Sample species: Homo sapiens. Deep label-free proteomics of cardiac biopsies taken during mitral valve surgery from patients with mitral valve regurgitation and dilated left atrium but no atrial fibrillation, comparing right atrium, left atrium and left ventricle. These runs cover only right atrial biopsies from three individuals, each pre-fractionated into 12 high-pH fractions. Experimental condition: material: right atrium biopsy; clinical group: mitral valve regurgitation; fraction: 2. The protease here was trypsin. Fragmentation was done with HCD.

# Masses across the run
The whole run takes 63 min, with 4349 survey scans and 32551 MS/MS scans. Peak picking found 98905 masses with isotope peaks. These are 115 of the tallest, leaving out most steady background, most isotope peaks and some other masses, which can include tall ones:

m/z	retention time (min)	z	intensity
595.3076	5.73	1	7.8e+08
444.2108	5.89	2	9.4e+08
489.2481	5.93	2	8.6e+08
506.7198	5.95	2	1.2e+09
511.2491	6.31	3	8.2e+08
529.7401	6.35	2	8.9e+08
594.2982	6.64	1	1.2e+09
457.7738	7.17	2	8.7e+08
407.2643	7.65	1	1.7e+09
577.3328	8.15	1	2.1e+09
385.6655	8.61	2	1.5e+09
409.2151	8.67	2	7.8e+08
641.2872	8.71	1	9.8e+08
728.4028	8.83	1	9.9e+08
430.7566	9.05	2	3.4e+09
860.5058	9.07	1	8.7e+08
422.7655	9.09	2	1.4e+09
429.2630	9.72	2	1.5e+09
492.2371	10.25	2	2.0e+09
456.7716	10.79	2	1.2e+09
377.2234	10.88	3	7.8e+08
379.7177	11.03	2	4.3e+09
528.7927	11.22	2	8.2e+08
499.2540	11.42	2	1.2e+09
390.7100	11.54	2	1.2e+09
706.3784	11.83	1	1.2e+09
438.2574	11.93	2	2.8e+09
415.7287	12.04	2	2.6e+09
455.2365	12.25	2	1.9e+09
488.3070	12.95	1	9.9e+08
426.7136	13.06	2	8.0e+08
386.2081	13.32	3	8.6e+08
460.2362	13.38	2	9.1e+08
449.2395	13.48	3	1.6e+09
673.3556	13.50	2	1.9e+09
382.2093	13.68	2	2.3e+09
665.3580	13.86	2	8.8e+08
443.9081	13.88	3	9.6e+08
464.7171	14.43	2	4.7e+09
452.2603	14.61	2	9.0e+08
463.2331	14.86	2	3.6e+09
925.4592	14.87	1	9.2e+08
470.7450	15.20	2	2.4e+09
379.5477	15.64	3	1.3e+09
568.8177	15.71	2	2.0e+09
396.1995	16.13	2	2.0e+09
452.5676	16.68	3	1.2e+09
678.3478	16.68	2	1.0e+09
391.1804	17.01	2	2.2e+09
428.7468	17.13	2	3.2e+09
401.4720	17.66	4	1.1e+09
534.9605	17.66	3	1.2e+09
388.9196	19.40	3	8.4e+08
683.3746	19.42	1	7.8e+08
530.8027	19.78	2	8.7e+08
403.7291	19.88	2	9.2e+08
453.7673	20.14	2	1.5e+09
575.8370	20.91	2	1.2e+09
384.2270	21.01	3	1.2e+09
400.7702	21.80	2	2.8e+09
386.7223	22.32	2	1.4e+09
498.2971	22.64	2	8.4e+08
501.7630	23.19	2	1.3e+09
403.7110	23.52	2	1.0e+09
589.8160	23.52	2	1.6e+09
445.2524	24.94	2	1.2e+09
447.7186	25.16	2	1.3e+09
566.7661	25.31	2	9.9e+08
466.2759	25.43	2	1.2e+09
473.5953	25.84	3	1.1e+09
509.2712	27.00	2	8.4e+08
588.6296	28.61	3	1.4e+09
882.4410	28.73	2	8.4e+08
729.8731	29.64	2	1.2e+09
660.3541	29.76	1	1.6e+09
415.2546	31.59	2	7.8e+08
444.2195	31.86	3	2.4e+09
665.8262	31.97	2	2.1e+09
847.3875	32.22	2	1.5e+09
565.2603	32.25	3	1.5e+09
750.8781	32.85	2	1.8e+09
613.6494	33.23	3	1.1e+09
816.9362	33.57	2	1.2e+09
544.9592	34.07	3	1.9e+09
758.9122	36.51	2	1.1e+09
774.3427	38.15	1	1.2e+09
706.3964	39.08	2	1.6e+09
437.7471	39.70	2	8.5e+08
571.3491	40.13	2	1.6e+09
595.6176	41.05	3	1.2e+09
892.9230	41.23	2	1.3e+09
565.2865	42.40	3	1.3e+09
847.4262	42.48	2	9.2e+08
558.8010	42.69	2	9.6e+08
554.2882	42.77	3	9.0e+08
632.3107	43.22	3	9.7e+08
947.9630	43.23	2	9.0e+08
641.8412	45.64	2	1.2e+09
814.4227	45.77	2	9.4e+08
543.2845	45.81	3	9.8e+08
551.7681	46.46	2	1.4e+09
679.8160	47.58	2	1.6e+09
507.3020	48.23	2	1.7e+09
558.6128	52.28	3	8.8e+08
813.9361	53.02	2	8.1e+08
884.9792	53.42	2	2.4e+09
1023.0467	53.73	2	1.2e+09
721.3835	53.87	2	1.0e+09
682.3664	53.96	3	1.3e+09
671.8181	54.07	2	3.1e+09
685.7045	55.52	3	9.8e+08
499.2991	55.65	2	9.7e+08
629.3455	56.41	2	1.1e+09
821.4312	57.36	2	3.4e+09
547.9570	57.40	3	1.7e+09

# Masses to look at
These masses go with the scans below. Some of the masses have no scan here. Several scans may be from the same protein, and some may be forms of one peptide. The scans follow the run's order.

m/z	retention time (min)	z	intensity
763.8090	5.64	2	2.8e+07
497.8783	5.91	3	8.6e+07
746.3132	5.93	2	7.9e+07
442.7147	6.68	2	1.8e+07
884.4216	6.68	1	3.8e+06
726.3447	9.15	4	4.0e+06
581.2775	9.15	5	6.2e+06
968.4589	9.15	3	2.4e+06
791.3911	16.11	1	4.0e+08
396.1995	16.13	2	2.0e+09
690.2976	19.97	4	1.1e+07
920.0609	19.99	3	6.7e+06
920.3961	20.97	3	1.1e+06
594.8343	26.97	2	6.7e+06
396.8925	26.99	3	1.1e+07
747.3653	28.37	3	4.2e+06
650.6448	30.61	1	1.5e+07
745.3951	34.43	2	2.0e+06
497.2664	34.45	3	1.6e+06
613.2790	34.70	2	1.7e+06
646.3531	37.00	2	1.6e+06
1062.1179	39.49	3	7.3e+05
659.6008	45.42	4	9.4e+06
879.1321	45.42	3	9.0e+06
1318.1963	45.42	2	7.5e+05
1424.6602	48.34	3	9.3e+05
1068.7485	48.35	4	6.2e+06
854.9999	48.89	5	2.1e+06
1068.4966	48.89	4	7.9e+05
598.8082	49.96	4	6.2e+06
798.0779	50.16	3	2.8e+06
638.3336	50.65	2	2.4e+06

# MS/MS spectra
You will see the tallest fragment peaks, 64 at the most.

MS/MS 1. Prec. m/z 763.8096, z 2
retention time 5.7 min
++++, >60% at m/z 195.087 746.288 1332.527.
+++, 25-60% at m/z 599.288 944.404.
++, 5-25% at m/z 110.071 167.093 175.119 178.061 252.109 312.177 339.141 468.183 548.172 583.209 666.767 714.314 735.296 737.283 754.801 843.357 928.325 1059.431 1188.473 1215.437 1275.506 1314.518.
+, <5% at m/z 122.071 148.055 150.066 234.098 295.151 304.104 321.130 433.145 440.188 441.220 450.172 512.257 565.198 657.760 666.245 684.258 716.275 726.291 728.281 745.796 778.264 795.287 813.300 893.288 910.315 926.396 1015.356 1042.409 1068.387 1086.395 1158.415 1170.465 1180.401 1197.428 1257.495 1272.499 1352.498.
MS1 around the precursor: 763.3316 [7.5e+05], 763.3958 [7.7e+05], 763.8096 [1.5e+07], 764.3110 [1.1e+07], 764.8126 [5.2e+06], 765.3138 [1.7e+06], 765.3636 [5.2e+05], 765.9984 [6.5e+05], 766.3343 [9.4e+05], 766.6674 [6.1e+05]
Assignment: GHGSEDTEDSAEHR 0.99
From: Sarcoplasmic reticulum histidine-rich calcium-binding protein (HRC, P23327)
Ion assignments:
Imm-H 110.07
a(2) 167.09
y(1) 175.12
b(2) 195.09
b(3)-H2O 234.10
b(3) 252.11
y(2)-NH3 295.15
y(2) 312.18
b(4)-H2O 321.13
b(4) 339.14
a(5) 440.19
y(3) 441.22
b(5)-H2O 450.17
b(5) 468.18
y(4) 512.26
b(6)-H2O 565.20
b(6) 583.21
y(5) 599.29
y(12)-H2O 2+ 657.76
b(7)-H2O 666.25
y(12) 2+ 666.77
b(7) 684.26
y(6) 714.31
y(13)-H2O 2+ 726.29
y(13) 2+ 735.30
precursor-H2O 2+ 754.80
b(8)-H2O 795.29
b(8) 813.30
y(7) 843.36
b(9)-H2O 910.32
y(8)-H2O 926.40
b(9) 928.33
y(8) 944.40
b(10) 1015.36
y(9)-NH3 1042.41
y(9) 1059.43
b(11)-H2O 1068.39
b(11) 1086.40
y(10)-H2O 1170.47
y(10) 1188.47
b(12)-H2O 1197.43
b(12) 1215.44
y(11)-H2O 1257.50
y(11) 1275.51
y(12)-H2O 1314.52
y(12) 1332.53
b(13) 1352.50

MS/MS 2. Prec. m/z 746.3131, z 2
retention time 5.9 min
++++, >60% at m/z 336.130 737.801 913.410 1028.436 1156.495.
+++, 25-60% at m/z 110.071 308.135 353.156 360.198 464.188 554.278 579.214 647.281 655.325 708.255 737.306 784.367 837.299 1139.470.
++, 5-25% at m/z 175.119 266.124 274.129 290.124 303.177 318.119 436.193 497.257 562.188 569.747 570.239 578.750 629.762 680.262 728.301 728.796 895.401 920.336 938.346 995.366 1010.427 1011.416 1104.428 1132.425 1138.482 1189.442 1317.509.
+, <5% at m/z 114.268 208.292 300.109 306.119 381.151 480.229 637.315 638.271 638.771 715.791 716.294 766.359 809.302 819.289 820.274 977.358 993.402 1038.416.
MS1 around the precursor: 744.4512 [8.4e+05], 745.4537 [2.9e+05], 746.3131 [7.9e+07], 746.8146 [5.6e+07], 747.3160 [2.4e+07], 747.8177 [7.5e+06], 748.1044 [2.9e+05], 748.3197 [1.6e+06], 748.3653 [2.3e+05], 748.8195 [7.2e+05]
Assignment: (-17.03)-QSHQDEETGHGQR 0.99
From: Sarcoplasmic reticulum histidine-rich calcium-binding protein (HRC, P23327)
Ion assignments:
Imm-H 110.07
y(1) 175.12
HQ internal 266.12
y(2) 303.18
a(3) 308.14
b(3)-H2O 318.12
b(3) 336.13
SHQ internal 353.16
y(3) 360.20
HQD internal 381.15
a(4) 436.19
b(4) 464.19
y(4)-NH3 480.23
y(4) 497.26
y(5) 554.28
b(5)-NH3 562.19
y(10)-H2O 2+ 569.75
y(10)-NH3 2+ 570.24
y(10) 2+ 578.75
b(5) 579.21
y(6)-H2O 637.32
y(11)-H2O 2+ 638.27
y(11)-NH3 2+ 638.77
y(11) 2+ 647.28
y(6) 655.33
a(6) 680.26
b(6) 708.26
precursor-H2O 2+ 737.31
precursor-NH3 2+ 737.80
y(7)-H2O 766.36
y(7) 784.37
a(7) 809.30
b(7)-H2O 819.29
b(7)-NH3 820.27
b(7) 837.30
y(8)-H2O 895.40
y(8) 913.41
b(8)-H2O 920.34
b(8) 938.35
b(9)-H2O 977.36
b(9) 995.37
y(9)-H2O 1010.43
y(9)-NH3 1011.42
y(9) 1028.44
a(10) 1104.43
b(10) 1132.43
y(10)-H2O 1138.48
y(10)-NH3 1139.47
y(10) 1156.50
b(11) 1189.44
b(12) 1317.51

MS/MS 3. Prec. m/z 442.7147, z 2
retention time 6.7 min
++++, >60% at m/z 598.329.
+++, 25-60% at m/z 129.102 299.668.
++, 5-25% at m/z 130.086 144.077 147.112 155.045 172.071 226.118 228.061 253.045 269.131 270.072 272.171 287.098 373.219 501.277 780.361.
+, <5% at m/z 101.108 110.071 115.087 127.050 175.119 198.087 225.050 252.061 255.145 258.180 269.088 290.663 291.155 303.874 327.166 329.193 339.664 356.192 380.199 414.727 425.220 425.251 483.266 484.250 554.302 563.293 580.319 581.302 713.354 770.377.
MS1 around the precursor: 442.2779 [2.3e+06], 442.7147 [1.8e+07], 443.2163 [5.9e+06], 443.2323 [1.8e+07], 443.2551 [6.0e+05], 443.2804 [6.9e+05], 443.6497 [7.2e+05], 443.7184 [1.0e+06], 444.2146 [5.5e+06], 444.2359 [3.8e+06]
Assignment: NGDPQTPR 0.99
From: D-glutamate cyclase, mitochondrial (DGLUCY, Q7Z3D6)
Ion assignments:
a(2) 144.08
b(2)-NH3 155.05
b(2) 172.07
y(1) 175.12
PQ internal 226.12
y(2)-NH3 255.15
b(3)-H2O 269.09
b(3)-NH3 270.07
y(2) 272.17
b(3) 287.10
y(5)-H2O 2+ 290.66
y(5)-NH3 2+ 291.16
y(5) 2+ 299.67
PQT internal 327.17
y(3)-NH3 356.19
y(3) 373.22
y(4)-H2O 483.27
y(4)-NH3 484.25
y(4) 501.28
y(5)-H2O 580.32
y(5)-NH3 581.30
y(5) 598.33
y(6) 713.35
y(7) 770.38

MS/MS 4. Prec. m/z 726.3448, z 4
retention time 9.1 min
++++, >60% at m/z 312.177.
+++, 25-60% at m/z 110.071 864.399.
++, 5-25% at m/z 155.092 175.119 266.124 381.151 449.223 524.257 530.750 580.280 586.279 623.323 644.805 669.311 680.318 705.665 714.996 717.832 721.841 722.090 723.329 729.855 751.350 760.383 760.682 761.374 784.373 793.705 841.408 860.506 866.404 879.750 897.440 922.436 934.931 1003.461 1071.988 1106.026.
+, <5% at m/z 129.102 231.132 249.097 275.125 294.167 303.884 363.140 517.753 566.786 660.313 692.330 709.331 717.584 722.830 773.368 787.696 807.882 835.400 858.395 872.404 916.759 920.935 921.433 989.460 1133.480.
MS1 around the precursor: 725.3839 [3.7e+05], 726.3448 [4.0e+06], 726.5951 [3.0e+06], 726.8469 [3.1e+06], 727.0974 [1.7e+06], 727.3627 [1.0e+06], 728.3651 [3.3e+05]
Assignment: HQDHRKEEVEAVSGEHHHHVPDHR 0.99
From: Sarcoplasmic reticulum histidine-rich calcium-binding protein (HRC, P23327)
Ion assignments:
Imm-H 110.07
y(1) 175.12
b(2)-NH3 249.10
b(2) 266.12
HH internal 275.13
y(2)-H2O 294.17
y(2) 312.18
b(3)-H2O 363.14
b(3) 381.15
y(7) 2+ 449.22
y(8) 2+ 517.75
y(4) 524.26
b(8) 2+ 530.75
b(9) 2+ 580.28
y(9) 2+ 586.28
y(5) 623.32
b(10) 2+ 644.81
b(17) 3+ 669.31
b(11) 2+ 680.32
b(18) 3+ 715.00
precursor-H2O 4+ 721.84
precursor-NH3 4+ 722.09
y(12) 2+ 722.83
y(12) 2+ isotope 723.33
b(12) 2+ 729.86
y(6) 760.38
b(19) 3+ 760.68
b(13) 2+ 773.37
b(20) 3+ 793.71
y(14) 2+ 807.88
y(21) 3+ 841.41
b(22) 3+ 864.40
b(15) 2+ 866.40
y(15) 2+ 872.40
y(22) 3+ 879.75
y(7) 897.44
y(23) 3+ 922.44
b(16) 2+ 934.93
b(17) 2+ 1003.46
b(18) 2+ 1071.99
y(19)-H2O 2+ 1106.03

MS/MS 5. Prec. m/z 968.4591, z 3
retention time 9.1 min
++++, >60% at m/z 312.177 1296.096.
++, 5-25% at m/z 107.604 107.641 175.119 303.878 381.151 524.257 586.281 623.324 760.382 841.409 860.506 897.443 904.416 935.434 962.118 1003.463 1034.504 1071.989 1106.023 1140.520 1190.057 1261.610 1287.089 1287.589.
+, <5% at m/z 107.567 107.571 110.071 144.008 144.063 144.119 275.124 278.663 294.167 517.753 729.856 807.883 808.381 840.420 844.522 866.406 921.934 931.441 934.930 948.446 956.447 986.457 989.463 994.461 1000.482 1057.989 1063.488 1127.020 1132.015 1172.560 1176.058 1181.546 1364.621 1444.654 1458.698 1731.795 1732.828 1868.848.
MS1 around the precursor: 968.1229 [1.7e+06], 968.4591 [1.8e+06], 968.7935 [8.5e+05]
Assignment: HQDHRKEEVEAVSGEHHHHVPDHR picked at isotope +1 0.99
From: Sarcoplasmic reticulum histidine-rich calcium-binding protein (HRC, P23327)
Ion assignments:
Imm-H 110.07
y(1) 175.12
HH internal 275.12
y(2)-H2O 294.17
y(2) 312.18
b(3) 381.15
y(8) 2+ 517.75
y(4) 524.26
y(9) 2+ 586.28
y(5) 623.32
b(12) 2+ 729.86
y(6) 760.38
y(14) 2+ 807.88
y(14) 2+ isotope 808.38
y(21) 3+ 841.41
b(15) 2+ 866.41
y(7) 897.44
y(16) 2+ 921.93
b(7) 931.44
b(16) 2+ 934.93
b(16) 2+ isotope 935.43
precursor-H2O 3+ 962.12
y(17) 2+ 986.46
b(17)-H2O 2+ 994.46
b(17) 2+ 1003.46
y(8) 1034.50
b(18)-NH3 2+ 1063.49
b(18) 2+ 1071.99
y(19)-H2O 2+ 1106.02
b(19)-NH3 2+ 1132.02
b(19) 2+ 1140.52
b(20)-NH3 2+ 1181.55
b(20) 2+ 1190.06
y(21) 2+ 1261.61
b(22)-H2O 2+ 1287.09
b(22)-NH3 2+ 1287.59
b(22) 2+ 1296.10
b(23) 2+ 1364.62
y(12) 1444.65
b(12) 1458.70
b(15) 1731.80
b(16) 1868.85

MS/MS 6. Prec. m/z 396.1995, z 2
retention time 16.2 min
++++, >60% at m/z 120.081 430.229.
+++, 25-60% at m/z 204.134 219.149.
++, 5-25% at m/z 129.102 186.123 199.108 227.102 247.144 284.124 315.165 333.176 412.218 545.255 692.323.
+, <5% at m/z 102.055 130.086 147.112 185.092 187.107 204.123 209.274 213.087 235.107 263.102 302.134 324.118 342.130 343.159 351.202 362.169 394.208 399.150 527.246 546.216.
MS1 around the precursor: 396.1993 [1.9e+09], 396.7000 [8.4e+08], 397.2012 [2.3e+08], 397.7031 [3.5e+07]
Assignment: VFDPEGK 0.99
From: Myosin regulatory light chain 2, ventricular/cardiac muscle isoform (MYL2, P10916)
Ion assignments:
Imm-E 102.06
Imm-F 120.08
y(1)-H2O 129.10
y(1)-NH3 130.09
y(1) 147.11
DP-CO internal 185.09
y(2)-H2O 186.12
y(2)-NH3 187.11
PE-CO internal 199.11
y(2) 204.13
DP internal 213.09
a(2) 219.15
PE internal 227.10
FD-CO internal 235.11
b(2) 247.14
FD internal 263.10
PEG internal 284.12
y(3)-H2O 315.17
DPE-H2O internal 324.12
y(3) 333.18
DPE internal 342.13
b(3) 362.17
DPEG internal 399.15
y(4)-H2O 412.22
y(4) 430.23
y(5)-H2O 527.25
y(5) 545.26
y(6) 692.32

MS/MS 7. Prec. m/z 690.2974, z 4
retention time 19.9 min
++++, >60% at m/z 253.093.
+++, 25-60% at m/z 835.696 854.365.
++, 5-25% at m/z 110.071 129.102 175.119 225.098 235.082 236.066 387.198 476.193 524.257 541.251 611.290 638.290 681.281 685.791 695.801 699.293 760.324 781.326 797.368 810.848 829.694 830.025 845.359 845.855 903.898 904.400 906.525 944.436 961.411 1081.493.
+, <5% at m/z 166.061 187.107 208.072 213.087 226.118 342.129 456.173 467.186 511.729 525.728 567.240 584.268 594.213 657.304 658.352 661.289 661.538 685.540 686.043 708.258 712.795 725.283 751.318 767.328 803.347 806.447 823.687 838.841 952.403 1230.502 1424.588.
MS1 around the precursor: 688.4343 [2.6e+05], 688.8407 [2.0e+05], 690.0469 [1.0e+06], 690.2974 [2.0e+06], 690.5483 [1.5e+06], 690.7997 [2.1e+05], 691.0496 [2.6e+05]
Assignment: DHPDENKDVSTEN(+0.98)GHHFWSHPDR picked at isotope +1 0.90
From: Sarcoplasmic reticulum histidine-rich calcium-binding protein (HRC, P23327)
Ion assignments:
Imm-H 110.07
y(1) 175.12
VS internal 187.11
PD internal 213.09
a(2) 225.10
b(2)-H2O 235.08
b(2) 253.09
PDE internal 342.13
y(3) 387.20
PDEN internal 456.17
b(8)-H2O 2+ 467.19
b(8) 2+ 476.19
y(4) 524.26
b(9) 2+ 525.73
y(8) 2+ 541.25
PDENK internal 584.27
b(5) 594.21
y(5) 611.29
y(10) 2+ 638.29
y(22) 4+ 661.29
y(22) 4+ isotope 661.54
precursor-H2O 4+ 685.54
precursor-NH3 4+ 685.79
precursor-NH3 4+ isotope 686.04
y(11) 2+ 695.80
PDENKD internal 699.29
b(6) 708.26
y(12)-H2O 2+ 751.32
y(12) 2+ 760.32
y(6) 797.37
y(20) 3+ 803.35
y(13) 2+ 810.85
y(21) 3+ 835.70
b(15) 2+ 838.84
y(14)-H2O 2+ 845.36
y(14)-NH3 2+ 845.86
y(14) 2+ 854.37
y(15) 2+ 903.90
y(15) 2+ isotope 904.40
y(7) 944.44
y(16)-H2O 2+ 952.40
y(16) 2+ 961.41
y(8) 1081.49

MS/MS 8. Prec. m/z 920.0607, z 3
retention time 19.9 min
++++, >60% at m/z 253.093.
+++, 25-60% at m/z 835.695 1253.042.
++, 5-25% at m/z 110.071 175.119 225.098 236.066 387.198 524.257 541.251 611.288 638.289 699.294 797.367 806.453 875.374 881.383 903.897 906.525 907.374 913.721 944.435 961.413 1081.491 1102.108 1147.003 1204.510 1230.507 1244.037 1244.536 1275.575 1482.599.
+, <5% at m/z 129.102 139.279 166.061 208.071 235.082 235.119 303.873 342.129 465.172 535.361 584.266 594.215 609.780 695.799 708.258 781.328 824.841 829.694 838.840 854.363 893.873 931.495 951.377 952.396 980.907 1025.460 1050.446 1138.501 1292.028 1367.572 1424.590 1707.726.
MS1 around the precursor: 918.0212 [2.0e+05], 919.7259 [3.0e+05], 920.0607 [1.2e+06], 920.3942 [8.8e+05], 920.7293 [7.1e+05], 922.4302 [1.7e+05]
Assignment: DHPDENKDVSTEN(+0.98)GHHFWSHPDR picked at isotope +1 0.90
From: Sarcoplasmic reticulum histidine-rich calcium-binding protein (HRC, P23327)
Ion assignments:
Imm-H 110.07
y(1) 175.12
a(2) 225.10
b(2)-H2O 235.08
HP internal 235.12
b(2) 253.09
PDE internal 342.13
y(3) 387.20
b(4) 465.17
y(4) 524.26
y(8) 2+ 541.25
PDENK internal 584.27
b(5) 594.22
y(9) 2+ 609.78
y(5) 611.29
y(10) 2+ 638.29
y(11) 2+ 695.80
PDENKD internal 699.29
b(6) 708.26
y(6) 797.37
y(21) 3+ 835.70
b(15) 2+ 838.84
y(14) 2+ 854.36
y(22) 3+ 881.38
y(15) 2+ 903.90
b(16) 2+ 907.37
precursor-H2O 3+ 913.72
y(7) 944.44
b(8) 951.38
y(16) 2+ 961.41
b(17) 2+ 980.91
y(17) 2+ 1025.46
b(9) 1050.45
y(8) 1081.49
y(19) 2+ 1147.00
y(20) 2+ 1204.51
y(21)-H2O 2+ 1244.04
y(21)-NH3 2+ 1244.54
y(21) 2+ 1253.04
y(10) 1275.58
b(22) 2+ 1292.03
b(12) 1367.57
b(13) 1482.60
y(14) 1707.73

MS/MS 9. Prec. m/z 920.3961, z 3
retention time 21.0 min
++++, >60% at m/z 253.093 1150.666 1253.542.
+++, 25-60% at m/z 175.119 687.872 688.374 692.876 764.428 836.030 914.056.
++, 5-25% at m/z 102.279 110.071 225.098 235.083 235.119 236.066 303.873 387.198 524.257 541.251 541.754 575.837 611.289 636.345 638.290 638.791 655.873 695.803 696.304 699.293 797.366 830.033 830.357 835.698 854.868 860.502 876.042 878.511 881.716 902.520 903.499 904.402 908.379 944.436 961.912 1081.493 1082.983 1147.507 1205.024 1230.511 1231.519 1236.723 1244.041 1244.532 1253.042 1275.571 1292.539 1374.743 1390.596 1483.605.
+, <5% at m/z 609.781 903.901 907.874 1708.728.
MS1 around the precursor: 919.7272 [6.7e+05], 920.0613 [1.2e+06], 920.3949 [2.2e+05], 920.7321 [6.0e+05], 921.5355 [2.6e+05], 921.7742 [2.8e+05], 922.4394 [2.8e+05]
Assignment: DHPDENKDVSTEN(+0.98)GHHFWSHPDR picked at isotope +2 0.90
From: Sarcoplasmic reticulum histidine-rich calcium-binding protein (HRC, P23327)
Ion assignments:
Imm-H 110.07
y(1) 175.12
a(2) 225.10
b(2)-H2O 235.08
b(2) 253.09
y(3) 387.20
y(4) 524.26
y(8) 2+ 541.25
y(8) 2+ isotope 541.75
y(9) 2+ 609.78
y(5) 611.29
y(10) 2+ 638.29
y(10) 2+ isotope 638.79
y(11) 2+ 695.80
y(11) 2+ isotope 696.30
PDENKD internal 699.29
y(6) 797.37
y(21) 3+ 835.70
y(21) 3+ isotope 836.03
y(15) 2+ 903.90
y(15) 2+ isotope 904.40
precursor-NH3 3+ 914.06
y(7) 944.44
y(8) 1081.49
y(21)-H2O 2+ 1244.04
y(21)-NH3 2+ 1244.53
y(21) 2+ 1253.04
y(21) 2+ isotope 1253.54
y(10) 1275.57
y(11) 1390.60

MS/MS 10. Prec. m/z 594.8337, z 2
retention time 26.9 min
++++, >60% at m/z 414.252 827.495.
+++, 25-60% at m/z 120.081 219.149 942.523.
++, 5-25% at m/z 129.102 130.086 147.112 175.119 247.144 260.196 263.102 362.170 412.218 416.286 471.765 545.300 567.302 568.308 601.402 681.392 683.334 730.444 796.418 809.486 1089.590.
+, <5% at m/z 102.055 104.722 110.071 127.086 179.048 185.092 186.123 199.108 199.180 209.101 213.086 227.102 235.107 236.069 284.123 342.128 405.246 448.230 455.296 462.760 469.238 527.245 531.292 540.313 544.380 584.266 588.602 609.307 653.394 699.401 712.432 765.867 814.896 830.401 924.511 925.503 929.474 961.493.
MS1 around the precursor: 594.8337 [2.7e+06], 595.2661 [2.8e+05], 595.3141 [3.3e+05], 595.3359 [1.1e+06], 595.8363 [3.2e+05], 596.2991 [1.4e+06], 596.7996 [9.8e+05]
Against scan 6, the neutral mass is about 397.27 Da heavier. The peaks in common include scan 6's b(2), b(3) and y(1). Shifted by that mass: that scan's y(2) to 601.40 (y(6) here), y(3) to 730.44 (y(7) here), y(4) to 827.50 (y(8) here), y(5) to 942.52 (y(9) here), y(6) to 1089.59 (y(10) here).
Assignment: VFDPEGKGVLK 0.99
From: Myosin regulatory light chain 2, ventricular/cardiac muscle isoform (MYL2, P10916)
Ion assignments:
Imm-E 102.06
Imm-F 120.08
y(1)-H2O 129.10
y(1)-NH3 130.09
y(1) 147.11
DP-CO internal 185.09
GK internal 186.12
PE-CO internal 199.11
DP internal 213.09
a(2) 219.15
PE internal 227.10
FD-CO internal 235.11
b(2) 247.14
y(2) 260.20
FD internal 263.10
PEG internal 284.12
DPE internal 342.13
b(3) 362.17
y(8)-H2O 2+ 405.25
PEGK internal 412.22
y(8) 2+ 414.25
y(4) 416.29
y(9)-H2O 2+ 462.76
PEGKG internal 469.24
y(9) 2+ 471.77
y(5) 544.38
y(10) 2+ 545.30
PEGKGV internal 568.31
y(6) 601.40
y(7)-H2O 712.43
y(7) 730.44
y(8)-H2O 809.49
y(8) 827.50
b(8) 830.40
y(9)-H2O 924.51
y(9)-NH3 925.50
b(9) 929.47
y(9) 942.52
y(10) 1089.59

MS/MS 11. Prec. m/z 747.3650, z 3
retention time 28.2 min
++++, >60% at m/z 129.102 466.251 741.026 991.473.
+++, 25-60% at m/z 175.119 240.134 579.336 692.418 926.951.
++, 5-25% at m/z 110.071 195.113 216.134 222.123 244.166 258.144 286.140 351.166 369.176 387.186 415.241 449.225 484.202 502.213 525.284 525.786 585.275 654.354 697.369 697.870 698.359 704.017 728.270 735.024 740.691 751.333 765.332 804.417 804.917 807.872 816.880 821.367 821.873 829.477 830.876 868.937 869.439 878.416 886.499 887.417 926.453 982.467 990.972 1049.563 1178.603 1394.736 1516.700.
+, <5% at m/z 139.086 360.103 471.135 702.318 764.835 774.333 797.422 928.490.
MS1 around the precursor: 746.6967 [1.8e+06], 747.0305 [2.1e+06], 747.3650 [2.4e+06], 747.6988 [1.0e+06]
Assignment: EKEDEDVSKEYGHLLPGHR picked at isotope +2 0.99
From: Sarcoplasmic reticulum histidine-rich calcium-binding protein (HRC, P23327)
Ion assignments:
Imm-H 110.07
y(1) 175.12
SK internal 216.13
b(2)-H2O 240.13
b(2) 258.14
DED internal 360.10
b(3)-H2O 369.18
b(3) 387.19
y(7) 2+ 415.24
y(4)-NH3 449.23
y(4) 466.25
b(4)-H2O 484.20
b(4) 502.21
y(9) 2+ 525.28
y(9) 2+ isotope 525.79
y(5) 579.34
y(6) 692.42
y(12) 2+ 697.37
y(12) 2+ isotope 697.87
b(6)-H2O 728.27
precursor-H2O 3+ 740.69
precursor-NH3 3+ 741.03
b(13)-H2O 2+ 764.84
b(13)-H2O 2+ isotope 765.33
y(14) 2+ 804.42
y(14) 2+ isotope 804.92
b(14)-H2O 2+ 821.37
b(14)-H2O 2+ isotope 821.87
y(7) 829.48
y(15) 2+ 868.94
y(15) 2+ isotope 869.44
y(8) 886.50
y(16) 2+ 926.45
y(16) 2+ isotope 926.95
y(17)-NH3 2+ 982.47
y(17) 2+ 990.97
y(17) 2+ isotope 991.47
y(9) 1049.56
y(10) 1178.60

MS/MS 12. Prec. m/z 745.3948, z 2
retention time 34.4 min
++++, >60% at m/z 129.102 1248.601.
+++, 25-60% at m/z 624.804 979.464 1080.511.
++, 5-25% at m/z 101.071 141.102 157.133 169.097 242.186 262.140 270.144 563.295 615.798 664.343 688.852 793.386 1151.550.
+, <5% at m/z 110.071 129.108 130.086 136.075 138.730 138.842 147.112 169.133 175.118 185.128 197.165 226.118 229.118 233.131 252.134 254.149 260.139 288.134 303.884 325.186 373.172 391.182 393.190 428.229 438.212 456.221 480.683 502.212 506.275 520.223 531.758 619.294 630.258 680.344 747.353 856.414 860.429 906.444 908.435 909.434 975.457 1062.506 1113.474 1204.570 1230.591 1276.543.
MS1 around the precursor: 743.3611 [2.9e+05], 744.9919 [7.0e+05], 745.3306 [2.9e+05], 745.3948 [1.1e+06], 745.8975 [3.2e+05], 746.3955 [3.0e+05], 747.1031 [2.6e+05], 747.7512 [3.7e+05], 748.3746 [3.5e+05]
Assignment: IKPATWETGISMR 0.99
From: Neuropilin-1 (NRP1, O14786)
Ion assignments:
PA-CO internal 141.10
PA internal 169.10
y(1) 175.12
b(2) 242.19
PAT-H2O internal 252.13
TW-CO internal 260.14
PAT internal 270.14
TW internal 288.13
y(3) 393.19
PATW internal 456.22
y(4) 506.28
y(9)-H2O 2+ 531.76
y(5) 563.30
y(11)-H2O 2+ 615.80
y(11) 2+ 624.80
y(6) 664.34
y(12)-NH3 2+ 680.34
y(12) 2+ 688.85
y(7) 793.39
y(8) 979.46
y(9)-H2O 1062.51
y(9) 1080.51
y(10) 1151.55
y(11)-H2O 1230.59
y(11) 1248.60

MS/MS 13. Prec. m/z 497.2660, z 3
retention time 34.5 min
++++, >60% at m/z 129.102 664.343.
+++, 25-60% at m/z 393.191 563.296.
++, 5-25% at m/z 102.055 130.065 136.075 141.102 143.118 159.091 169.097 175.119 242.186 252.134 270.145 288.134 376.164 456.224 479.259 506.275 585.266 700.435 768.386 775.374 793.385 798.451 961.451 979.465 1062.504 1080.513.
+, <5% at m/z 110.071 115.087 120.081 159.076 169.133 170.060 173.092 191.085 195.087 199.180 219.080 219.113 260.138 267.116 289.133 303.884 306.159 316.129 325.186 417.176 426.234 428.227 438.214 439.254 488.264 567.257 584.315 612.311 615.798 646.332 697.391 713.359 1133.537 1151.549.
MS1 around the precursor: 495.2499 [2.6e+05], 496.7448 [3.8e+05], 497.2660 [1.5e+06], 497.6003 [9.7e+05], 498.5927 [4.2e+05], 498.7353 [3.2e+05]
Same neutral mass as scan 12, at another charge and at about the same time. Recurring here: scan 12's y(3), y(4), y(5), y(6), y(7), y(8), y(9) and y(10).
Assignment: IKPATWETGISMR 0.99
From: Neuropilin-1 (NRP1, O14786)
Ion assignments:
Imm-E 102.06
PA-CO internal 141.10
TG internal 159.08
Imm-W 159.09
PA internal 169.10
AT internal 173.09
y(1) 175.12
SM-CO internal 191.09
SM internal 219.08
b(2) 242.19
PAT-H2O internal 252.13
TW-CO internal 260.14
PAT internal 270.15
TW internal 288.13
y(2)-NH3 289.13
y(2) 306.16
WE internal 316.13
y(3)-NH3 376.16
y(3) 393.19
TWE internal 417.18
PATW internal 456.22
y(4)-H2O 488.26
y(4) 506.28
y(5) 563.30
PATWE internal 585.27
y(11)-H2O 2+ 615.80
y(6)-H2O 646.33
y(6) 664.34
y(7)-H2O 775.37
y(7) 793.39
y(8)-H2O 961.45
y(8) 979.47
y(9)-H2O 1062.50
y(9) 1080.51
y(10)-H2O 1133.54
y(10) 1151.55

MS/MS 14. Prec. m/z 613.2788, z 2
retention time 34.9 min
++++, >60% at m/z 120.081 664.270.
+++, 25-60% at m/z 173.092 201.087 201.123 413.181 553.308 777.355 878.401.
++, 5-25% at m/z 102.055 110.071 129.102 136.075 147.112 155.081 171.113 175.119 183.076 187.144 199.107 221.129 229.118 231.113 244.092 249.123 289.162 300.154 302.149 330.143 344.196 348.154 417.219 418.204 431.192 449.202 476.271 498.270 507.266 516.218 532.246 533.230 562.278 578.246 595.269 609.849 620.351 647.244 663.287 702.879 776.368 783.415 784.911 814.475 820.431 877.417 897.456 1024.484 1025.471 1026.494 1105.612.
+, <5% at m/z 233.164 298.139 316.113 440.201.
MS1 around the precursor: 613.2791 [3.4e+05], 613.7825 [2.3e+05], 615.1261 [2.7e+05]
Assignment: EAFTIMDQ(+0.98)NR 0.98
From: Myosin regulatory light chain 2, ventricular/cardiac muscle isoform (MYL2, P10916) (or a close relative)
Ion assignments:
a(1) 102.06
Imm-F 120.08
a(2) 173.09
y(1) 175.12
b(2)-H2O 183.08
b(2) 201.09
FT-CO internal 221.13
FT-H2O internal 231.11
Q(+0.98)N internal 244.09
FT internal 249.12
y(2) 289.16
b(3)-H2O 330.14
b(3) 348.15
y(3) 418.20
b(4)-H2O 431.19
b(4) 449.20
y(4) 533.23
y(5)-NH3 647.24
y(5) 664.27
y(6) 777.36
y(7) 878.40
y(8) 1025.47

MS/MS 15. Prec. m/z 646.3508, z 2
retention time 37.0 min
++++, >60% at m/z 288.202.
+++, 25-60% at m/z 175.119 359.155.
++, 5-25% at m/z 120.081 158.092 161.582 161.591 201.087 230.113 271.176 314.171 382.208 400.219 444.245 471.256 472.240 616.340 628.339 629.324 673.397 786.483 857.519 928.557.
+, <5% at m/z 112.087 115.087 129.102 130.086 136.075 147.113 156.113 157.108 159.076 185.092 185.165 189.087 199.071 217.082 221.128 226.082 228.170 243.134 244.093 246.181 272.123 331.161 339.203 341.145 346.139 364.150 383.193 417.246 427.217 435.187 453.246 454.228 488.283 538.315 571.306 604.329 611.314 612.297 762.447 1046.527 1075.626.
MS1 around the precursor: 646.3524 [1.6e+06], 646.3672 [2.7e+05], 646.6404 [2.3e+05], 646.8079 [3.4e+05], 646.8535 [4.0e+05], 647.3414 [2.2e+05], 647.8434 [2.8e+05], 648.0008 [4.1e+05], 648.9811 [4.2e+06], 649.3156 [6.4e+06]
Assignment: DTFAALGRVN(+0.98)VK 0.35; else DTFAALGR(+0.98)VNVK 0.35; else anything else 0.30
The site of the modification is ambiguous.
From: Myosin regulatory light chain 2, ventricular/cardiac muscle isoform (MYL2, P10916), if the peptide is right
Ion assignments for the leading candidate:
Imm-R-NH3 112.09
Imm-F 120.08
y(1)-H2O 129.10
y(1)-NH3 130.09
y(1) 147.11
a(2) 189.09
b(2)-H2O 199.07
b(2) 217.08
y(2)-H2O 228.17
y(2) 246.18
b(3)-H2O 346.14
b(3) 364.15
b(4) 435.19
y(10) 2+ 538.32
y(6) 673.40
y(7) 786.48
y(8) 857.52
y(9) 928.56
b(10) 1046.53
y(10) 1075.63

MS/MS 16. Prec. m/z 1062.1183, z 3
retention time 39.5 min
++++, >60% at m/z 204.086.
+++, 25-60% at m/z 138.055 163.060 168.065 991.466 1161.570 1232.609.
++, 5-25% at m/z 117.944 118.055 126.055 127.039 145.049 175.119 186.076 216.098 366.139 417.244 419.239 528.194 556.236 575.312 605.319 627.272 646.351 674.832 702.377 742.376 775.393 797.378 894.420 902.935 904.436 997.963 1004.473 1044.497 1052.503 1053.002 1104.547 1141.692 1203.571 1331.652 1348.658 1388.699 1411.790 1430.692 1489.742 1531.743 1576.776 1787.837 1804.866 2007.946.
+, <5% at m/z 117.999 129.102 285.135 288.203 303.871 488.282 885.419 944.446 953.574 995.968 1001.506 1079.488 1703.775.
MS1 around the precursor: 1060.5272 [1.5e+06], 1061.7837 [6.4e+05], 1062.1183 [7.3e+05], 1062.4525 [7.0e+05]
Assignment: unknown

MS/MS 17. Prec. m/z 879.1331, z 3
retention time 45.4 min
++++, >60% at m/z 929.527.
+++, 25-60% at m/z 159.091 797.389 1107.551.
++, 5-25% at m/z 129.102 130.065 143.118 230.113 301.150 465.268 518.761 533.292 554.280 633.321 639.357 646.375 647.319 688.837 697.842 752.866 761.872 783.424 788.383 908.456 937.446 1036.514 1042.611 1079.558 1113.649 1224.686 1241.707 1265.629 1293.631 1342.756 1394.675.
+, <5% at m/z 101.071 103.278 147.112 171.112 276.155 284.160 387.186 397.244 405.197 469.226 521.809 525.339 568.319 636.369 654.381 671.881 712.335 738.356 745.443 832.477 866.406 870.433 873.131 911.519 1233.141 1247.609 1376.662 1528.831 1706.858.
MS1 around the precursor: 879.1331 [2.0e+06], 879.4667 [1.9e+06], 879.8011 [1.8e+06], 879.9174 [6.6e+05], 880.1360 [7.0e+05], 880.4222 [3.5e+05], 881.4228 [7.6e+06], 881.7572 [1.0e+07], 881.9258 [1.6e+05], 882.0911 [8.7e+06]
Assignment: AVGPSRAPGDQAWTQALPSVIKEEK 0.99
From: D-glutamate cyclase, mitochondrial (DGLUCY, Q7Z3D6)
Ion assignments:
Imm-Q 101.07
y(1)-H2O 129.10
a(2) 143.12
y(1) 147.11
Imm-W 159.09
b(2) 171.11
TQ internal 230.11
y(2) 276.16
PSV internal 284.16
TQA internal 301.15
y(3)-H2O 387.19
LPSV internal 397.24
y(3) 405.20
y(8) 2+ 465.27
b(11) 2+ 518.76
y(9) 2+ 521.81
PSVIK internal 525.34
y(4) 533.29
b(12) 2+ 554.28
b(6) 568.32
b(7) 639.36
y(5) 646.38
b(13) 2+ 647.32
PSVIKE internal 654.38
y(12) 2+ 671.88
b(14)-H2O 2+ 688.84
b(14) 2+ 697.84
y(6) 745.44
b(15)-H2O 2+ 752.87
b(15) 2+ 761.87
b(16)-H2O 2+ 788.38
b(16) 2+ 797.39
y(7) 832.48
precursor-H2O 3+ 873.13
b(10) 908.46
y(8)-H2O 911.52
y(8) 929.53
b(11) 1036.51
y(9) 1042.61
a(12) 1079.56
b(12) 1107.55
y(10) 1113.65
y(11)-NH3 1224.69
y(23) 2+ 1233.14
y(11) 1241.71
a(13) 1265.63
b(13) 1293.63
y(12) 1342.76
b(14)-H2O 1376.66
b(14) 1394.68
y(13) 1528.83
b(17) 1706.86

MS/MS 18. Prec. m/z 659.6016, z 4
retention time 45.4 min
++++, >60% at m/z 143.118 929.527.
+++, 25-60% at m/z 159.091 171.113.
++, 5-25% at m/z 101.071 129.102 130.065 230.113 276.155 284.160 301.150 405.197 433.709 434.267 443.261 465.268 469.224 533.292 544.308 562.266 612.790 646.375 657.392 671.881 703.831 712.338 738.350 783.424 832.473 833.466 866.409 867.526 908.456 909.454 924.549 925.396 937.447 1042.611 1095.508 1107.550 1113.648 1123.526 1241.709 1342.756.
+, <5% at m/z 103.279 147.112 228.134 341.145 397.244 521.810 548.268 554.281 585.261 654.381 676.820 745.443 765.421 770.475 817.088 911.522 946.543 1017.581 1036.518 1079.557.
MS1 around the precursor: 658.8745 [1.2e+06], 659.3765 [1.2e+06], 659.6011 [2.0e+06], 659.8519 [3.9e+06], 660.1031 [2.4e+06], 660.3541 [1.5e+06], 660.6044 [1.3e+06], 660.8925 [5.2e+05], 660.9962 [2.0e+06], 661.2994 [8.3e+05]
The same neutral mass as scan 17, in a different charge state and at about the same time. The peaks in common include that scan's y(8), y(8) 2+, y(9), y(9) 2+, y(10), y(11), y(12) and y(12) 2+.
Assignment: AVGPSRAPGDQAWTQALPSVIKEEK 0.99
From: D-glutamate cyclase, mitochondrial (DGLUCY, Q7Z3D6)
Ion assignments:
Imm-Q 101.07
y(1)-H2O 129.10
a(2) 143.12
y(1) 147.11
Imm-W 159.09
b(2) 171.11
b(3) 228.13
TQ internal 230.11
y(2) 276.16
PSV internal 284.16
TQA internal 301.15
APGD internal 341.15
LPSV internal 397.24
y(3) 405.20
y(8) 2+ 465.27
y(9) 2+ 521.81
y(4) 533.29
b(12) 2+ 554.28
y(5) 646.38
PSVIKE internal 654.38
y(12) 2+ 671.88
y(6) 745.44
y(7) 832.47
b(10) 908.46
b(10) isotope 909.45
y(8)-H2O 911.52
y(8) 929.53
b(11) 1036.52
y(9) 1042.61
a(12) 1079.56
b(12) 1107.55
y(10) 1113.65
y(11) 1241.71
y(12) 1342.76

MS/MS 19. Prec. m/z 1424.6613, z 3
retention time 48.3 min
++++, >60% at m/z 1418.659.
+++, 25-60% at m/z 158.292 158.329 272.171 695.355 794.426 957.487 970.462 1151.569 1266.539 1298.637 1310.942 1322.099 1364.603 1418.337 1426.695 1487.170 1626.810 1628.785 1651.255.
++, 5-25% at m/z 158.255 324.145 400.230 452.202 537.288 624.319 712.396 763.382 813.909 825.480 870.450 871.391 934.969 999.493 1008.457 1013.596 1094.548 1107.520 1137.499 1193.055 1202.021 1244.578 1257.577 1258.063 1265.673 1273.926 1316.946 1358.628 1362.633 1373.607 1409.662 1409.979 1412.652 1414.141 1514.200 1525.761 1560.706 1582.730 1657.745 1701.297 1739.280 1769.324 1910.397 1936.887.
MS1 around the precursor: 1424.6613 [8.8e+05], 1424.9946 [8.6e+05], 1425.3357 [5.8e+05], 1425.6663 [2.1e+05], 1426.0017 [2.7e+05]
Assignment: WHQGPQHVHHGLVDEEEEEEEITVQFGHYVASHQPR picked at isotope +1 0.98
From: Sarcoplasmic reticulum histidine-rich calcium-binding protein (HRC, P23327)
Ion assignments:
y(2) 272.17
b(2) 324.15
y(3) 400.23
b(3) 452.20
y(4) 537.29
y(5) 624.32
y(6) 695.36
y(13) 2+ 763.38
y(7) 794.43
y(14) 2+ 813.91
y(15) 2+ 870.45
b(7) 871.39
y(16) 2+ 934.97
y(8) 957.49
b(8) 970.46
y(17) 2+ 999.49
b(17) 2+ 1008.46
y(9) 1094.55
b(9) 1107.52
b(19) 2+ 1137.50
y(10) 1151.57
y(20) 2+ 1193.06
b(20) 2+ 1202.02
b(10) 1244.58
y(21) 2+ 1257.58
b(21) 2+ 1266.54
y(33) 3+ 1273.93
y(11) 1298.64
y(22) 2+ 1322.10
b(23)-H2O 2+ 1364.60
b(23) 2+ 1373.61
y(12)-NH3 1409.66
b(24)-H2O 2+ 1414.14
precursor-NH3 3+ 1418.66
y(12) 1426.70
b(25) 2+ 1487.17
y(26) 2+ 1514.20
y(13) 1525.76
b(26) 2+ 1560.71
y(27) 2+ 1582.73
y(14) 1626.81
b(14) 1628.79
y(28) 2+ 1651.26
b(28) 2+ 1657.75
b(29) 2+ 1739.28
y(30) 2+ 1769.32
y(33) 2+ 1910.40

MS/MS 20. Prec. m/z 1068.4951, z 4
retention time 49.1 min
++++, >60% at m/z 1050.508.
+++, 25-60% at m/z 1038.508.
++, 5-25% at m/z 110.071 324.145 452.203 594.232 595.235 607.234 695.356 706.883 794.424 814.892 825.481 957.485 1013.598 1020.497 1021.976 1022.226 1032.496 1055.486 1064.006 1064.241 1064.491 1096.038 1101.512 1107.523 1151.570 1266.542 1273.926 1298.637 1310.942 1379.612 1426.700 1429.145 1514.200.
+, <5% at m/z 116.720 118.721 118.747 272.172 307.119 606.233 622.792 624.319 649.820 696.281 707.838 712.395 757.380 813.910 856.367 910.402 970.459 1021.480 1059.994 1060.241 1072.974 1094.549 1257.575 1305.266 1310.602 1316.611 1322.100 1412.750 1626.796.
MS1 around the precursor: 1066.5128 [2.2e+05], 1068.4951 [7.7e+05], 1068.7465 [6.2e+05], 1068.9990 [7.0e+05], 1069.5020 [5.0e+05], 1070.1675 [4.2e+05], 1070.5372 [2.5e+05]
Assignment: WHQGPQHVHHGLVDEEEEEEEITVQFGHYVASHQPR 0.99
From: Sarcoplasmic reticulum histidine-rich calcium-binding protein (HRC, P23327)
Ion assignments:
Imm-H 110.07
y(2) 272.17
b(2) 324.15
b(3) 452.20
b(10) 2+ 622.79
y(5) 624.32
y(11) 2+ 649.82
y(6) 695.36
b(13) 2+ 757.38
y(7) 794.42
y(14) 2+ 813.91
b(14) 2+ 814.89
y(8) 957.49
b(8) 970.46
y(35) 4+ 1021.98
y(35) 4+ isotope 1022.23
y(27) 3+ 1055.49
y(18) 2+ 1064.01
precursor-NH3 4+ 1064.24
precursor-NH3 4+ isotope 1064.49
b(18) 2+ 1072.97
y(9) 1094.55
b(9) 1107.52
y(10) 1151.57
y(21) 2+ 1257.58
b(21) 2+ 1266.54
y(33) 3+ 1273.93
y(11) 1298.64
y(34) 3+ 1316.61
y(22) 2+ 1322.10
y(23) 2+ 1379.61
y(12) 1426.70
y(24) 2+ 1429.15
y(26) 2+ 1514.20
y(14) 1626.80

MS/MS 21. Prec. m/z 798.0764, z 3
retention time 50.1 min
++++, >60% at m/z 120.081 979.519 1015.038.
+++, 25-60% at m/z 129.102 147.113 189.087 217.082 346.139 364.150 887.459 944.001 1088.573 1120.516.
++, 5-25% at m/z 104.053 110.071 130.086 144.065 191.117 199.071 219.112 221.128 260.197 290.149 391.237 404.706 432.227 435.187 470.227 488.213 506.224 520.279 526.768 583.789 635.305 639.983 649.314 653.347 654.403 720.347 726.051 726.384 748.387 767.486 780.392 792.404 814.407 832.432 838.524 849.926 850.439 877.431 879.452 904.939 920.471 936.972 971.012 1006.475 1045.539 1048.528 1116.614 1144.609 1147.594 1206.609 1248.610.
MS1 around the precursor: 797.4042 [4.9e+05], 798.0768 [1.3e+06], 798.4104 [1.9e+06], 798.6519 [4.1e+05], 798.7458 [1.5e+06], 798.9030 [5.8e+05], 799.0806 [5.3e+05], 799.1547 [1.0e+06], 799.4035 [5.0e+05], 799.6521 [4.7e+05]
Assignment: DTFAALGRVNVKNEEIDEMIK 0.99
From: Myosin regulatory light chain 2, ventricular/cardiac muscle isoform (MYL2, P10916)
Ion assignments:
Imm-M 104.05
Imm-F 120.08
y(1)-H2O 129.10
y(1)-NH3 130.09
y(1) 147.11
a(2) 189.09
FA-CO internal 191.12
b(2)-H2O 199.07
b(2) 217.08
FA internal 219.11
y(2) 260.20
FAA internal 290.15
b(3)-H2O 346.14
b(3) 364.15
y(3) 391.24
b(4) 435.19
b(5)-H2O 488.21
b(5) 506.22
y(4) 520.28
y(5) 635.31
y(19) 3+ 726.05
y(19) 3+ isotope 726.38
y(6) 748.39
precursor-NH3 3+ 792.40
b(8) 832.43
y(14)-NH3 2+ 850.44
y(7) 877.43
b(16) 2+ 879.45
y(15) 2+ 887.46
b(17) 2+ 936.97
y(16) 2+ 944.00
y(17)-NH3 2+ 971.01
y(17) 2+ 979.52
y(8) 1006.48
y(18) 2+ 1015.04
b(10) 1045.54
y(19) 2+ 1088.57
a(11) 1116.61
y(9) 1120.52
b(11) 1144.61
y(10) 1248.61

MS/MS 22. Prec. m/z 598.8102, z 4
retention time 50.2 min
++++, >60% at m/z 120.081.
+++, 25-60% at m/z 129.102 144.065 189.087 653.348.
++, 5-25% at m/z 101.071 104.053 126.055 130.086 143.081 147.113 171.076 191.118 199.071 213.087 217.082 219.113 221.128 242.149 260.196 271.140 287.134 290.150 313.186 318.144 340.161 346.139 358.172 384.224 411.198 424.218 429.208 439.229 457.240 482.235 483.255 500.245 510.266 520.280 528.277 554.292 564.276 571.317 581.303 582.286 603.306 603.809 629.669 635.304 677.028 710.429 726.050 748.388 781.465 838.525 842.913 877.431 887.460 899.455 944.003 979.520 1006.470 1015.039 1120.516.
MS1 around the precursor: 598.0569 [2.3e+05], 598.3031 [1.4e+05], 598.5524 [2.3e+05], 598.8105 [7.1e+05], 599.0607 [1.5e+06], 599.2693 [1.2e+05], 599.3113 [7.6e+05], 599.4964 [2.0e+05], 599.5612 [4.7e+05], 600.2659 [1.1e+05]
Same neutral mass as scan 21, in a different charge state and at about the same time. Recurring here: scan 21's y(7), y(8), y(9), y(15) 2+, y(16) 2+, y(17) 2+, y(18) 2+ and y(19) 3+.
Assignment: DTFAALGRVNVKNEEIDEMIK 0.99
From: Myosin regulatory light chain 2, ventricular/cardiac muscle isoform (MYL2, P10916)
Ion assignments:
Imm-M 104.05
Imm-F 120.08
y(1)-H2O 129.10
y(1)-NH3 130.09
AA internal 143.08
y(1) 147.11
a(2) 189.09
FA-CO internal 191.12
b(2)-H2O 199.07
b(2) 217.08
FA internal 219.11
ALG internal 242.15
y(2) 260.20
FAA internal 290.15
VNV internal 313.19
b(3)-H2O 346.14
y(4) 520.28
y(16) 3+ 629.67
y(5) 635.30
y(17) 3+ 653.35
y(18) 3+ 677.03
y(19) 3+ 726.05
y(6) 748.39
y(7) 877.43
y(15) 2+ 887.46
y(16) 2+ 944.00
y(17) 2+ 979.52
y(8) 1006.47
y(18) 2+ 1015.04
y(9) 1120.52

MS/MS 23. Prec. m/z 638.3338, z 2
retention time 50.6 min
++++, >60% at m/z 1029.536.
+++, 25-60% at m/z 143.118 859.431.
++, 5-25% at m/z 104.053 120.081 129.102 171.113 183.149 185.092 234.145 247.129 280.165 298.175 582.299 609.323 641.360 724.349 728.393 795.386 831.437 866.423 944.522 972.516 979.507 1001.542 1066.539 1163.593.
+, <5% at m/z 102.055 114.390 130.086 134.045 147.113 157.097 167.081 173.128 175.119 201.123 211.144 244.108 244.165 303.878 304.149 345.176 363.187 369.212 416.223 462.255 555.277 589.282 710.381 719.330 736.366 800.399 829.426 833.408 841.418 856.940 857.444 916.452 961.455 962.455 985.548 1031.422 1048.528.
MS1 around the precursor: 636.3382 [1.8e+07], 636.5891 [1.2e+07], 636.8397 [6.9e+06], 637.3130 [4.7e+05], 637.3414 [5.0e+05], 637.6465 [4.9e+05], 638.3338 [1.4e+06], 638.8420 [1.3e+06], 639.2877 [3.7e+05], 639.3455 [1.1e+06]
Assignment: IRELESMIGID 0.99
From: D-glutamate cyclase, mitochondrial (DGLUCY, Q7Z3D6)
Ion assignments:
Imm-E 102.06
Imm-M 104.05
y(1) 134.05
y(2) 247.13
y(3) 304.15
b(5) 641.36
b(6)-H2O 710.38
b(6) 728.39
a(7) 831.44
b(7)-H2O 841.42
b(7) 859.43
a(8) 944.52
b(8) 972.52
a(9) 1001.54
b(9) 1029.54

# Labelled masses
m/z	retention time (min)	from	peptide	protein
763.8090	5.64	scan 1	GHGSEDTEDSAEHR	HRC
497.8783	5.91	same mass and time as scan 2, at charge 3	(-17.03)-QSHQDEETGHGQR	HRC
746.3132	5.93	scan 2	(-17.03)-QSHQDEETGHGQR	HRC
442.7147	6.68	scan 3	NGDPQTPR	DGLUCY
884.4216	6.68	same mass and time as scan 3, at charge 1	NGDPQTPR	DGLUCY
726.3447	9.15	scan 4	HQDHRKEEVEAVSGEHHHHVPDHR	HRC
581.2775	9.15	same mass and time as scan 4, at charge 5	HQDHRKEEVEAVSGEHHHHVPDHR	HRC
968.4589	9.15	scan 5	HQDHRKEEVEAVSGEHHHHVPDHR picked at isotope +1	HRC
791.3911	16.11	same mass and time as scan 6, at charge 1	VFDPEGK	MYL2
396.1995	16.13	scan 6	VFDPEGK	MYL2
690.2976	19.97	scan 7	DHPDENKDVSTEN(+0.98)GHHFWSHPDR picked at isotope +1	HRC
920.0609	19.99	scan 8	DHPDENKDVSTEN(+0.98)GHHFWSHPDR picked at isotope +1	HRC
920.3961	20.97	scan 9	DHPDENKDVSTEN(+0.98)GHHFWSHPDR picked at isotope +2	HRC
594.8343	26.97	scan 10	VFDPEGKGVLK	MYL2
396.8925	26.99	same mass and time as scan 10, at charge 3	VFDPEGKGVLK	MYL2
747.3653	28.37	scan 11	EKEDEDVSKEYGHLLPGHR picked at isotope +2	HRC
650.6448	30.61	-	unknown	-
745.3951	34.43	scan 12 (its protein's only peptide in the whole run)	IKPATWETGISMR	NRP1 (rests on one peptide)
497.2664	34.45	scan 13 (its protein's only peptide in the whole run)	IKPATWETGISMR	NRP1 (rests on one peptide)
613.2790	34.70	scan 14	EAFTIMDQ(+0.98)NR	MYL2 (or a close relative)
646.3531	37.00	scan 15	DTFAALGRVN(+0.98)VK (only a guess)	MYL2, if the peptide is right
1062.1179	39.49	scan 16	unknown	-
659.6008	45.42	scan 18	AVGPSRAPGDQAWTQALPSVIKEEK	DGLUCY
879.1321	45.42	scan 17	AVGPSRAPGDQAWTQALPSVIKEEK	DGLUCY
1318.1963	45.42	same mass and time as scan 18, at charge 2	AVGPSRAPGDQAWTQALPSVIKEEK	DGLUCY
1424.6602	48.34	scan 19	WHQGPQHVHHGLVDEEEEEEEITVQFGHYVASHQPR picked at isotope +1	HRC
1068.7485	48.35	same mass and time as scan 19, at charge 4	WHQGPQHVHHGLVDEEEEEEEITVQFGHYVASHQPR picked at isotope +1	HRC
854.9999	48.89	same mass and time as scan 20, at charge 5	WHQGPQHVHHGLVDEEEEEEEITVQFGHYVASHQPR	HRC
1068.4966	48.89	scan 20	WHQGPQHVHHGLVDEEEEEEEITVQFGHYVASHQPR	HRC
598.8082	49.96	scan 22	DTFAALGRVNVKNEEIDEMIK	MYL2
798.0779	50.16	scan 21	DTFAALGRVNVKNEEIDEMIK	MYL2
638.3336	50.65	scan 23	IRELESMIGID	DGLUCY

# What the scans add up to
- Scans 1, 2, 4, 5, 7, 8, 9, 11, 19 and 20: 6 peptides of Sarcoplasmic reticulum histidine-rich calcium-binding protein (HRC, P23327). These scans cover residues 66-107, 136-149, 321-344, 362-397 and 443-455 of its 699 residues.
- Scans 3, 17, 18 and 23: 3 peptides of D-glutamate cyclase, mitochondrial (DGLUCY, Q7Z3D6). These scans cover residues 295-305, 420-427 and 546-570 of its 616 residues.
- Scans 6, 10, 14, 21 and 22: 4 peptides of Myosin regulatory light chain 2, ventricular/cardiac muscle isoform (MYL2, P10916). These scans cover residues 31-40, 51-71 and 105-115 of its 166 residues. 1 of the peptides could also come from a close relative. Scan 15 may belong here too.